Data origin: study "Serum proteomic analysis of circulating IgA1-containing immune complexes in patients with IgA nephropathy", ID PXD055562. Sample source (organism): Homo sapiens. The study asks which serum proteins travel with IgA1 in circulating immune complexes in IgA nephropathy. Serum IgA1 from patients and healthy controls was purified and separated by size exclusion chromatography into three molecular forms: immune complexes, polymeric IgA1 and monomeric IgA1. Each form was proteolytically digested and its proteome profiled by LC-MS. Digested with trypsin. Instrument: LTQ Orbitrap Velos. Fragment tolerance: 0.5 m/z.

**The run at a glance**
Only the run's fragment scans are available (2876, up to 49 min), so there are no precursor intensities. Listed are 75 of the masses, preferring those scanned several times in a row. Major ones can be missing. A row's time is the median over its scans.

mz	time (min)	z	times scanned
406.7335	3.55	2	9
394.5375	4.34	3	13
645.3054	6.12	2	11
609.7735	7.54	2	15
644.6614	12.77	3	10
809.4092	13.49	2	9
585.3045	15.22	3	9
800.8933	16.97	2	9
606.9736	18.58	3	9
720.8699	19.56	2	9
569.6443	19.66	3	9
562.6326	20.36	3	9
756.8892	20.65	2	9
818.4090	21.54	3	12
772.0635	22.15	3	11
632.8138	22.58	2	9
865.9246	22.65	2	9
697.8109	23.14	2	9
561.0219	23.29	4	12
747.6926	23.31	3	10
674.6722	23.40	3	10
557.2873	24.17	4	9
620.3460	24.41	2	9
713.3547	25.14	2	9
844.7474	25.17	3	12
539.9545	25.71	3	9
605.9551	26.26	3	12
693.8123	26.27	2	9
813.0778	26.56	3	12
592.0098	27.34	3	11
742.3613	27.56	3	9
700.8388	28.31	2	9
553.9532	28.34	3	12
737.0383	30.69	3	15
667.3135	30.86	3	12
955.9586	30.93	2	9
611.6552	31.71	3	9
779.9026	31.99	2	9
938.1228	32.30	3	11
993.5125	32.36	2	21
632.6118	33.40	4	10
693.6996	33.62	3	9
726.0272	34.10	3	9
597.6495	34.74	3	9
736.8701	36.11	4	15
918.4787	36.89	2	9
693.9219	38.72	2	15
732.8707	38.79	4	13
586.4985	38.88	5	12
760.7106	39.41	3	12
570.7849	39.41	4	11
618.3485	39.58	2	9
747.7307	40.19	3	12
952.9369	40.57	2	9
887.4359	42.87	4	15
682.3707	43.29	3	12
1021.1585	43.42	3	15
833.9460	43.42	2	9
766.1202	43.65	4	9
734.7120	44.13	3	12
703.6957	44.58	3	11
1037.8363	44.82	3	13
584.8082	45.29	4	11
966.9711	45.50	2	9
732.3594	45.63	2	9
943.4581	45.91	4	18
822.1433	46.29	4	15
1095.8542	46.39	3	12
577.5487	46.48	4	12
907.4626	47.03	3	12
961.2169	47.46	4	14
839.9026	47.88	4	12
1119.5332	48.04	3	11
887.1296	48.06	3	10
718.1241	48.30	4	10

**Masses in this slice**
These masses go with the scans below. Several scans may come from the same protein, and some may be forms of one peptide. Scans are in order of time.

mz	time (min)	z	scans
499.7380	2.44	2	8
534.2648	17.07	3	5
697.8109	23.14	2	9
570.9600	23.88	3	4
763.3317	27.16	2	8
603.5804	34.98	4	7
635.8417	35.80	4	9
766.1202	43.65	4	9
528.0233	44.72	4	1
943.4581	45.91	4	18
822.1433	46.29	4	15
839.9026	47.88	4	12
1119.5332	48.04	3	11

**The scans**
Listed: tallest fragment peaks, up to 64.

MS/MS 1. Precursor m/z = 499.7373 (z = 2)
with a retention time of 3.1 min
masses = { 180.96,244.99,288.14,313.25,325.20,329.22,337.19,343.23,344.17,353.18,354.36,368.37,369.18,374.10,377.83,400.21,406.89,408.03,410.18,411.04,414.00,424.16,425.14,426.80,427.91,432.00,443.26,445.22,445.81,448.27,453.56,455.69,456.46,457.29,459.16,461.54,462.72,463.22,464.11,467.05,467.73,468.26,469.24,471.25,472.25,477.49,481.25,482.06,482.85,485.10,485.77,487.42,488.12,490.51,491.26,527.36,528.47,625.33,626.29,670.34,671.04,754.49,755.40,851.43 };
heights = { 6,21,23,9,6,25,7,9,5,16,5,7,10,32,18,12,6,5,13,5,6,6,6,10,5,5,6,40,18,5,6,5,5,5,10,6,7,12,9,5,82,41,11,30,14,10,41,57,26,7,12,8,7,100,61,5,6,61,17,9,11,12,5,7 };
Candidate peptides:
- M(ox)PEPQAPGR - 90%
Protein: Immunoglobulin heavy constant mu (IGHM, P01871) (or a close relative)
Assigned peaks:
ion	m/z
b2	244.99
y6²⁺	313.25
y3	329.22
b3	374.10
y7²⁺	377.83
y4	400.21
b4	471.25
precursor-H2O²⁺	490.51
y6	625.33
y6 isotope	626.29
b6	670.34
y7	754.49
y7 isotope	755.40
y8	851.43

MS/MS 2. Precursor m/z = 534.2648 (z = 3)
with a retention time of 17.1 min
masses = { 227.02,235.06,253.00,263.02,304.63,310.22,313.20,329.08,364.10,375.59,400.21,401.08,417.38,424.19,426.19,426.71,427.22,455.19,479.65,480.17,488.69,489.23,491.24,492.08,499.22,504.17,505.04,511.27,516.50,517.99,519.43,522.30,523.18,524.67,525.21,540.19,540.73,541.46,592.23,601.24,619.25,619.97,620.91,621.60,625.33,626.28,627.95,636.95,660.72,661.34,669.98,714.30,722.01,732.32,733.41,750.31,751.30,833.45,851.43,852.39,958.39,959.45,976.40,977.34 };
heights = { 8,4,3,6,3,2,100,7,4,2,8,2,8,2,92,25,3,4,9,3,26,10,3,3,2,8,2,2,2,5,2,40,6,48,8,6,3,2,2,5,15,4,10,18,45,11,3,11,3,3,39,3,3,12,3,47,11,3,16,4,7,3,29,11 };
Compared with scan 1, this peptide measures about 602.31 Da heavier. Shared peaks include that scan's y3, y4, y6, y6²⁺ and y8. Moved by the same mass: that scan's b3 to 976.40 (b9 here).
Candidate peptides:
- YVTSAPMPEPQAPGR - 99%
Protein: Immunoglobulin heavy constant mu (IGHM, P01871) (or a close relative)
Assigned peaks:
ion	m/z
b2	263.02
y6²⁺	313.20
y3	329.08
b3	364.10
y4	400.21
y4 isotope	401.08
b8²⁺	424.19
y8²⁺	426.19
b9-H2O²⁺	479.65
b9²⁺	488.69
y5-NH3	511.27
b5	522.30
b5 isotope	523.18
b6 or y12²⁺	619.25
y6	625.33
y6 isotope	626.28
b12²⁺	636.95
y13²⁺	669.98
b7-H2O	732.32
b7-H2O isotope	733.41
b7	750.31
b7 isotope	751.30
y8-H2O	833.45
y8	851.43
y8 isotope	852.39
b9-H2O	958.39
b9-H2O isotope	959.45
b9	976.40
b9 isotope	977.34

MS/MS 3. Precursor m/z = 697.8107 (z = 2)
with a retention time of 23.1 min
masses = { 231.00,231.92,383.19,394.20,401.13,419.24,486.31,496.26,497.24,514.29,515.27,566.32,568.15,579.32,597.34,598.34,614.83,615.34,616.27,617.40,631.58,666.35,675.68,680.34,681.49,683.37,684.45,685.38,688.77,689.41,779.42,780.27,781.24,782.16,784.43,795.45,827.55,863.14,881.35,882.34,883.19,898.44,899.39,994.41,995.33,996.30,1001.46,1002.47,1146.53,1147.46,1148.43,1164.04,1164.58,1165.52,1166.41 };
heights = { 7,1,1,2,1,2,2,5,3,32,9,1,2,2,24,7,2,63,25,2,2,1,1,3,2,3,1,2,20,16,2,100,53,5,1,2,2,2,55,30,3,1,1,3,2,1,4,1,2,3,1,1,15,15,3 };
Candidate peptides:
- VETALTPDACYPD - 99%
Protein: Immunoglobulin J chain (JCHAIN, P01591)
Assigned peaks:
ion	m/z
y2	231.00
y3	394.20
a5	486.31
b5-H2O	496.26
b5	514.29
b5 isotope	515.27
b6-H2O	597.34
b6	615.34
b6 isotope	616.27
y6	683.37
precursor-H2O²⁺	688.77
y7	780.27
y7 isotope	781.24
b8	827.55
y8	881.35
y8 isotope	882.34
b9	898.44
y9	994.41
y9 isotope	995.33
b10	1001.46
b10 isotope	1002.47
b11-NH3	1147.46
b11	1164.58

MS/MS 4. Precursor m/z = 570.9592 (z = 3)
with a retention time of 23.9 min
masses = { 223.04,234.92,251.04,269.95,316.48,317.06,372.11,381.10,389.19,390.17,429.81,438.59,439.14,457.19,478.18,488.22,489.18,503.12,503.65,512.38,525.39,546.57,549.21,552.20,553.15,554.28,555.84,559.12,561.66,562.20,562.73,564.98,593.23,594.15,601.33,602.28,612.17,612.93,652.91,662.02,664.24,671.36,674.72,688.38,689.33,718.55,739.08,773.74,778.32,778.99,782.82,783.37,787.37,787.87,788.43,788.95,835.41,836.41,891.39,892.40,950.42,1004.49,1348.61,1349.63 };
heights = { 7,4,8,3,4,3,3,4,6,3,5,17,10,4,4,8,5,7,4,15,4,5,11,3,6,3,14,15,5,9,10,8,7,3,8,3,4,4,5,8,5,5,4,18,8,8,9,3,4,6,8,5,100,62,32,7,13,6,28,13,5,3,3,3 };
Candidate peptides:
- HPKPGDEDFSIVLEK - 99%
Protein: IgGFc-binding protein (FCGBP, Q9Y6R7)
Assigned peaks:
ion	m/z
b2	234.92
b7²⁺	381.10
y3	389.19
b8²⁺	438.59
y4	488.22
b9²⁺	512.38
b10²⁺	555.84
precursor-H2O³⁺	564.98
y5	601.33
y5 isotope	602.28
b11²⁺	612.17
b12²⁺	662.02
y6-NH3	671.36
y12²⁺	674.72
y6	688.38
y6 isotope	689.33
b13²⁺	718.55
y13²⁺	739.08
b14²⁺	782.82
y14²⁺	787.37
y7	835.41
y7 isotope	836.41
y8	950.42
y12	1348.61

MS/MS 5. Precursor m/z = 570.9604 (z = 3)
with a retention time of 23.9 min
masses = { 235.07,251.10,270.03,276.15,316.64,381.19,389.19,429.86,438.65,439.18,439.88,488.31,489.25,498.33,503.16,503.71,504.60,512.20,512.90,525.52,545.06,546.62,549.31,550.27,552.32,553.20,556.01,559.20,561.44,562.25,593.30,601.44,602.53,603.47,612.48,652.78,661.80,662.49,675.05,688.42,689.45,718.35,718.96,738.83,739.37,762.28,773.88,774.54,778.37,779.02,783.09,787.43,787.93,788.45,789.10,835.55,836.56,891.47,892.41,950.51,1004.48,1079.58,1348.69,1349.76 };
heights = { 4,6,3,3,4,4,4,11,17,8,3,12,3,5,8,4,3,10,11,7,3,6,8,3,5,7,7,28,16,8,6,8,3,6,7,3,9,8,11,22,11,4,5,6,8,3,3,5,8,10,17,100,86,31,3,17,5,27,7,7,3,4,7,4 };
Same precursor as scan 4 and at about the same time. Recurring here: scan 4's y5, y6, y7, y8, y12, y12²⁺, y13²⁺ and y14²⁺.
Candidate peptides:
- HPKPGDEDFSIVLEK - 99%
Protein: IgGFc-binding protein (FCGBP, Q9Y6R7)
Assigned peaks:
ion	m/z
b2	235.07
y2	276.15
b6²⁺	316.64
b7²⁺	381.19
y3	389.19
b8-H2O²⁺	429.86
b8²⁺	438.65
y4	488.31
y4 isotope	489.25
b9²⁺	512.20
b10²⁺	556.01
y5	601.44
y5 isotope	602.53
b11²⁺	612.48
b12²⁺	661.80
y12²⁺	675.05
y6	688.42
y6 isotope	689.45
b13²⁺	718.35
y13²⁺	739.37
b14²⁺	783.09
y14²⁺	787.43
y7	835.55
y7 isotope	836.56
y8	950.51
y9	1079.58
y12	1348.69
y12 isotope	1349.76

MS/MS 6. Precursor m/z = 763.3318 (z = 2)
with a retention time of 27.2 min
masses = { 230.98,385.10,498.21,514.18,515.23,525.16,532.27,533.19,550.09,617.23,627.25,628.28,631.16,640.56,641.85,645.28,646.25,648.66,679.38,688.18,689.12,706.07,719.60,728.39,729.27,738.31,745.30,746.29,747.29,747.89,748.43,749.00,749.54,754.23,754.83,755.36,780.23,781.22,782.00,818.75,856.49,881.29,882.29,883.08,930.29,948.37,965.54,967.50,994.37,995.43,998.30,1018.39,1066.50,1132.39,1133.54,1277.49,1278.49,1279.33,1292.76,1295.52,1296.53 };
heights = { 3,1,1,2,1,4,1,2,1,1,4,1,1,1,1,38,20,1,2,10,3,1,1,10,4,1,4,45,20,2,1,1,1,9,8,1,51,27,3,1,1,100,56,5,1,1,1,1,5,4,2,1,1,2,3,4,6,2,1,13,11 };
Relative to scan 3, the neutral mass is about 131.04 Da heavier. Shared peaks include that scan's y7, y8 and y9. Shifted by that mass: scan 3's b5 to 645.28 (b6 here), b6 to 746.29 (b7 here), b10 to 1132.39 (b11 here).
Candidate peptides:
- MVETALTPDACYPD - 90%
Protein: Immunoglobulin J chain (JCHAIN, P01591)
Assigned peaks:
ion	m/z
b6-H2O	627.25
b6-H2O isotope	628.28
b6	645.28
b6 isotope	646.25
b7-H2O	728.39
b7-H2O isotope	729.27
b7	746.29
b7 isotope	747.29
precursor-H2O²⁺	754.23
y7	780.23
y7 isotope	781.22
y8	881.29
y8 isotope	882.29
y9	994.37
b11	1132.39
y12 or b12	1295.52

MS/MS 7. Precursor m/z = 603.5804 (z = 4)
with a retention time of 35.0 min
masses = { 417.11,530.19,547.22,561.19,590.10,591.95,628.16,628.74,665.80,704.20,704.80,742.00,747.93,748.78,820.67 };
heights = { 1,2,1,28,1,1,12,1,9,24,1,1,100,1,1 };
Candidate peptides:
- AVMDINKPGPLFKPENGLLETK - 85%
Protein: Vitamin K-dependent protein S (PROS1, P07225)
Assigned peaks:
ion	m/z
y17³⁺	628.16
y18³⁺	665.80
y19³⁺	704.20
y20³⁺	747.93

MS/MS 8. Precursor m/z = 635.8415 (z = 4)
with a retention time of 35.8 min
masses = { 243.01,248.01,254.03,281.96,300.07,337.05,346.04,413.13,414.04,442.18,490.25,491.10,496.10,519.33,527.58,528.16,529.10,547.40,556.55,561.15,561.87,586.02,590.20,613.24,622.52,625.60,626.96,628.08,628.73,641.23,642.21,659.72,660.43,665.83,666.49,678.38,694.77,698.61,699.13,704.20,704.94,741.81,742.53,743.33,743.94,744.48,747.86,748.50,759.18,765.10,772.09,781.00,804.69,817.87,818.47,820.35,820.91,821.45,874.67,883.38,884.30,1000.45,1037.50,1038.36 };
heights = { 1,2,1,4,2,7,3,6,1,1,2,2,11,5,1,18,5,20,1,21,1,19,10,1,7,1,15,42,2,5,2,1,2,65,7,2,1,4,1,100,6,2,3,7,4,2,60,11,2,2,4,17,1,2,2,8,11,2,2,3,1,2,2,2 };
Against scan 7, the neutral mass is about 129.04 Da heavier. The peaks in common include scan 7's y18³⁺, y19³⁺ and y20³⁺.
Candidate peptides:
- EAVMDINKPGPLFKPENGLLETK - 99%
Protein: Vitamin K-dependent protein S (PROS1, P07225)
Assigned peaks:
ion	m/z
y2	248.01
b3	300.07
b4-H2O	413.13
b4-H2O isotope	414.04
y13³⁺	496.10
b5-H2O or b10²⁺	528.16
y15³⁺	547.40
y16³⁺	590.20
y17³⁺ or b17³⁺	628.08
y6	660.43
y18³⁺	665.83
y19³⁺	704.20
y13²⁺	743.33
y20³⁺	747.86
y14²⁺	772.09
y21³⁺	781.00
y15²⁺	820.91
b8-H2O	883.38
b8-H2O isotope	884.30

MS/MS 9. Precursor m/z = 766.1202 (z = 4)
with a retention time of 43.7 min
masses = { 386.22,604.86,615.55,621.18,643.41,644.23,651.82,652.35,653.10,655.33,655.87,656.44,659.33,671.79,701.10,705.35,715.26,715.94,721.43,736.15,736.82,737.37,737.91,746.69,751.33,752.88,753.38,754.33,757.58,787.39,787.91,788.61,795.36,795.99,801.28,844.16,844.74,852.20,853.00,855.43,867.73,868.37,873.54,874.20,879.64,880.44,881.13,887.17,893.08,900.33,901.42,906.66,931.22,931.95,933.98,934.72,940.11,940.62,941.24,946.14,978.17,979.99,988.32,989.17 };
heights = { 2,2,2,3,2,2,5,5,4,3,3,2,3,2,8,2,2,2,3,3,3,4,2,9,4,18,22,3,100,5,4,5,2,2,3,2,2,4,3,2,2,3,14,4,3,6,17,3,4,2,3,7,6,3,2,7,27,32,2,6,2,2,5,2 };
Candidate peptides:
- ILTVSEEEWNTGETYTCVVAHEALPNR - 90%
Protein: Immunoglobulin heavy constant mu (IGHM, P01871)
Assigned peaks:
ion	m/z
b6	643.41
b8	901.42
y25-H2O³⁺ or y25-NH3³⁺	940.11

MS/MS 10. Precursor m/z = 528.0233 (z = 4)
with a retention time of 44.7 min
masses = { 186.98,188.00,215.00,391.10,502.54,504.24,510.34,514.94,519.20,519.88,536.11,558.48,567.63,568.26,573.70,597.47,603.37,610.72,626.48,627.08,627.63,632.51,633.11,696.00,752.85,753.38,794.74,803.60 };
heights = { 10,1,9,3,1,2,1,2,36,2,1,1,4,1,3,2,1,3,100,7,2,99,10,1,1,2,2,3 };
Candidate peptides: unassigned

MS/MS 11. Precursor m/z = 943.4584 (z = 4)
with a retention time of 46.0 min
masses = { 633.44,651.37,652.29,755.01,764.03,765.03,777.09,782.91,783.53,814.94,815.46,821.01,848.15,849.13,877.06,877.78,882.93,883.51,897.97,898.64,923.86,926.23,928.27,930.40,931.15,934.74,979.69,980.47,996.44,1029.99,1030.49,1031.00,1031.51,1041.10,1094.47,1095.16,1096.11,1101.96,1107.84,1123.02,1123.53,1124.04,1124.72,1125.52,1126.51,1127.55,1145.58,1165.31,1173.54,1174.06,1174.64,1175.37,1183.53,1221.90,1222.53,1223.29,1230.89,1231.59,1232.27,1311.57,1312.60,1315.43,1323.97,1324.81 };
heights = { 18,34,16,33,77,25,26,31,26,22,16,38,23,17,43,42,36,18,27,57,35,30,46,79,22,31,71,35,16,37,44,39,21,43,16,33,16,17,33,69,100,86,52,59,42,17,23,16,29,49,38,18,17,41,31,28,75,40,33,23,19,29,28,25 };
Candidate peptides:
- HSILTVSEEEWNTGETYTCVVAHEALPNRVTER - 90%
Protein: Immunoglobulin heavy constant mu (IGHM, P01871)
Assigned peaks:
ion	m/z
b6-H2O	633.44
b6	651.37
b6 isotope	652.29
b13²⁺	764.03
y21³⁺	782.91
y22³⁺	821.01
y23³⁺	882.93
y16²⁺	897.97
y17²⁺	979.69
b9	996.44
y18²⁺	1029.99
y27³⁺	1041.10
y19²⁺	1094.47
y29³⁺	1107.84
y20²⁺	1123.53
b10	1125.52
b10 isotope	1126.51
y30³⁺	1145.58
y21²⁺	1174.06
y22²⁺	1230.89
b11	1311.57
b11 isotope	1312.60
y23²⁺	1323.97

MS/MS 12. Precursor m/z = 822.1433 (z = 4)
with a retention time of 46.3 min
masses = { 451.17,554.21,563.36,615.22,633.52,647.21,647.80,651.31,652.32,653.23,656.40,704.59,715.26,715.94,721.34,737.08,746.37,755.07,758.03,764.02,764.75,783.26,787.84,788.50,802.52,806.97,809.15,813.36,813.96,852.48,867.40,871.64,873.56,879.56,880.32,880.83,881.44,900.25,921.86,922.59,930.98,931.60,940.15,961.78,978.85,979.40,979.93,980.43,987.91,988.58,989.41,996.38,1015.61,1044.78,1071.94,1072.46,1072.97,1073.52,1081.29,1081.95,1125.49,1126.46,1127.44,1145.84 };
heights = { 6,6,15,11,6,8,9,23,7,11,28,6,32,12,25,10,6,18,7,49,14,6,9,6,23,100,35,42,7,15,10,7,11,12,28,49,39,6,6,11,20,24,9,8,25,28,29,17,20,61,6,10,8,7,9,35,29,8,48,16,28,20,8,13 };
Relative to scan 11, this peptide measures about 485.26 Da lighter. The peaks in common include that scan's b6, b9 and b10. Moved by the same mass, divided by the ion's charge: that scan's y17²⁺ to 737.08 (y13²⁺ here), y18²⁺ to 787.84 (y14²⁺ here), y20²⁺ to 880.83 (y16²⁺ here), y21²⁺ to 930.98 (y17²⁺ here), y22²⁺ to 987.91 (y18²⁺ here).
Candidate peptides:
- HSILTVSEEEWNTGETYTCVVAHEALPNR - 90%
Protein: Immunoglobulin heavy constant mu (IGHM, P01871)
Assigned peaks:
ion	m/z
b4	451.17
b10²⁺	563.36
b6-H2O	633.52
b6	651.31
b6 isotope	652.32
b11²⁺	656.40
y13²⁺	737.08
b13²⁺ or y20³⁺	764.02
y14²⁺	787.84
b8	867.40
y16²⁺	880.83
y17²⁺	930.98
y18²⁺	987.91
b9	996.38
y19²⁺	1081.29
b10	1125.49
b10 isotope	1126.46
y20²⁺	1145.84

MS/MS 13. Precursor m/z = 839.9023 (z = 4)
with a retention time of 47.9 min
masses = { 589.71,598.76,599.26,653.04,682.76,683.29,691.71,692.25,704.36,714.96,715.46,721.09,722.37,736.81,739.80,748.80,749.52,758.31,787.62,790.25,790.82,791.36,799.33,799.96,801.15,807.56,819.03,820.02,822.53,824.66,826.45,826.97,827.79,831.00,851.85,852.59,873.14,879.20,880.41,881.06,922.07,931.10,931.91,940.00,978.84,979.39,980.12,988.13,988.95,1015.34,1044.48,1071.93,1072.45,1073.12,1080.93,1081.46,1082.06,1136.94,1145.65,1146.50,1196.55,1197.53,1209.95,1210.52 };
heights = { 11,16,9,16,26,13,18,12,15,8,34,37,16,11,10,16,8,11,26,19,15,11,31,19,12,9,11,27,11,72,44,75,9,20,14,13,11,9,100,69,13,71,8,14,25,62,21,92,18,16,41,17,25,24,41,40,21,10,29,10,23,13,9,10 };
Relative to scan 12, the neutral mass is about 71.04 Da heavier. Recurring here: that scan's y16²⁺, y17²⁺, y18²⁺, y19²⁺ and y20²⁺. Moved by the same mass, divided by the ion's charge: scan 12's b6 to 722.37 (b7 here), b10 to 1196.55 (b11 here), b10²⁺ to 598.76 (b11²⁺ here).
Candidate peptides:
- AHSILTVSEEEWNTGETYTCVVAHEALPNR - 90%
Protein: Immunoglobulin heavy constant mu (IGHM, P01871)
Assigned peaks:
ion	m/z
b11²⁺	598.76
b7-H2O	704.36
y19³⁺	721.09
b7	722.37
b14²⁺	799.33
y15²⁺	851.85
y16²⁺	880.41
y17²⁺	931.10
y18²⁺	988.13
y19²⁺	1080.93
y20²⁺	1145.65
b11	1196.55
b11 isotope	1197.53
y21²⁺	1209.95

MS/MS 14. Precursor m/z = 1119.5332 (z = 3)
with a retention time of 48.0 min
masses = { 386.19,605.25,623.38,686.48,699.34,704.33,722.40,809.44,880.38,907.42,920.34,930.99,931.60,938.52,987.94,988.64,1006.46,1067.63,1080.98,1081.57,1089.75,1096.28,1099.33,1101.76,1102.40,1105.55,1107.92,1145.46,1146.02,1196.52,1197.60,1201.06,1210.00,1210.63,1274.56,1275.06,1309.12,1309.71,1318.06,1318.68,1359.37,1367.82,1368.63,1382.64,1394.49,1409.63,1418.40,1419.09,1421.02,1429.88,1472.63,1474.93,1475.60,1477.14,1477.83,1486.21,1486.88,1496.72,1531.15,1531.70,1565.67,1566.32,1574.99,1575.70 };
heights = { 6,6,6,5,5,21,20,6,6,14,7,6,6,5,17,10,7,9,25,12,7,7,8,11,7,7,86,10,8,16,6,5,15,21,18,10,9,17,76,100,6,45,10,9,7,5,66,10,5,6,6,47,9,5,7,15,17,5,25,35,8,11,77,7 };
The same neutral mass as scan 13, in a different charge state and at about the same time. Recurring here: scan 13's b7, b11, y16²⁺, y17²⁺, y18²⁺, y19²⁺, y20²⁺ and y21²⁺.
Candidate peptides:
- AHSILTVSEEEWNTGETYTCVVAHEALPNR - 99%
Protein: Immunoglobulin heavy constant mu (IGHM, P01871)
Assigned peaks:
ion	m/z
y3	386.19
b6	623.38
y6	699.34
b7-H2O	704.33
b7	722.40
b8	809.44
y16²⁺	880.38
y8	907.42
b9-H2O	920.34
y17²⁺	930.99
b9	938.52
y18²⁺	987.94
y9	1006.46
b10	1067.63
y19²⁺	1080.98
y10	1105.55
y20²⁺	1145.46
b11	1196.52
b11 isotope	1197.60
y21-H2O²⁺	1201.06
y21²⁺	1210.00
y22²⁺	1274.56
y23-H2O²⁺	1309.12
y12	1309.71
y23²⁺	1318.06
y24²⁺	1367.82
b12	1382.64
y25²⁺	1418.40
b26²⁺	1429.88
y13	1472.63
y26²⁺	1474.93
b27-H2O²⁺	1477.14
b27²⁺	1486.21
b13	1496.72
y27²⁺	1531.70
y28-H2O²⁺	1565.67
y28²⁺	1574.99

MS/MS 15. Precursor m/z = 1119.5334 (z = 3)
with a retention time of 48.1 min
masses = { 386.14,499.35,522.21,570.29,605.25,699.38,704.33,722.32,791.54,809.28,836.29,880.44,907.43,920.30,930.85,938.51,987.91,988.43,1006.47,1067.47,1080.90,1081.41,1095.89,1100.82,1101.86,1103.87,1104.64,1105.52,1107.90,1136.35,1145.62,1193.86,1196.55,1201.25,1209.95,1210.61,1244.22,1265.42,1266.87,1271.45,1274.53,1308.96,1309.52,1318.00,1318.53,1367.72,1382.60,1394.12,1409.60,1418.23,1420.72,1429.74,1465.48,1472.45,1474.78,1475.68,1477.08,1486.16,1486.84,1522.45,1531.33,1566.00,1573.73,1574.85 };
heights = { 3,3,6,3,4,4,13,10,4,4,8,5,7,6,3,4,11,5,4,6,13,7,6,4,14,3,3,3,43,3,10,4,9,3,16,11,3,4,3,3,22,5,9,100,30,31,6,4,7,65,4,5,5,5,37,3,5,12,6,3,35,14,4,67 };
Same precursor as scan 14 and at about the same time. Recurring here: that scan's y21²⁺, y22²⁺, y23²⁺, y24²⁺, y25²⁺, y26²⁺, y27²⁺ and y28²⁺.
Candidate peptides:
- AHSILTVSEEEWNTGETYTCVVAHEALPNR - 99%
Protein: Immunoglobulin heavy constant mu (IGHM, P01871)
Assigned peaks:
ion	m/z
y3	386.14
y4	499.35
b5	522.21
y5	570.29
y6	699.38
b7-H2O	704.33
b7	722.32
b8	809.28
y7	836.29
y16²⁺	880.44
y8	907.43
b9-H2O	920.30
y17²⁺	930.85
b9	938.51
y18²⁺	987.91
y9	1006.47
b10	1067.47
y19²⁺	1080.90
y10	1105.52
y20²⁺	1145.62
b11	1196.55
y21²⁺	1209.95
y22²⁺	1274.53
y12	1309.52
y23²⁺	1318.00
y24²⁺	1367.72
b12	1382.60
b25²⁺	1394.12
y25²⁺	1418.23
b26²⁺	1429.74
y26²⁺	1474.78
b27²⁺	1486.16
y27²⁺	1531.33
y28-H2O²⁺ or y28-NH3²⁺	1566.00
y14	1573.73
y28²⁺	1574.85

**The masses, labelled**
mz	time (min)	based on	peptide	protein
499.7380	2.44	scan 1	M(ox)PEPQAPGR	IGHM (or a close relative)
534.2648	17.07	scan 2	YVTSAPMPEPQAPGR	IGHM (or a close relative)
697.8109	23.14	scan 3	VETALTPDACYPD	JCHAIN
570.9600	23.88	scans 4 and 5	HPKPGDEDFSIVLEK	FCGBP
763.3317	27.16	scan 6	MVETALTPDACYPD	JCHAIN
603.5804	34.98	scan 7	AVMDINKPGPLFKPENGLLETK	PROS1
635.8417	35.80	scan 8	EAVMDINKPGPLFKPENGLLETK	PROS1
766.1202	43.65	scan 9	ILTVSEEEWNTGETYTCVVAHEALPNR	IGHM
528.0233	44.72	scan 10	unknown	-
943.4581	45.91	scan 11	HSILTVSEEEWNTGETYTCVVAHEALPNRVTER	IGHM
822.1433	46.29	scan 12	HSILTVSEEEWNTGETYTCVVAHEALPNR	IGHM
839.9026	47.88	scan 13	AHSILTVSEEEWNTGETYTCVVAHEALPNR	IGHM
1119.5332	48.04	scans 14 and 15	AHSILTVSEEEWNTGETYTCVVAHEALPNR	IGHM

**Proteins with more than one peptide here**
- Scans 1, 2, 9, 11, 12, 13, 14 and 15: 6 peptides of Immunoglobulin heavy constant mu (IGHM, P01871). These scans cover residues 377-391 and 394-427 of its 474 residues. 2 of the peptides could also come from a close relative.
- Scans 3 and 6: 2 peptides of Immunoglobulin J chain (JCHAIN, P01591). These scans cover residues 146-159 of its 159 residues.
- Scans 7 and 8: 2 peptides of Vitamin K-dependent protein S (PROS1, P07225). These scans cover residues 402-424 of its 676 residues.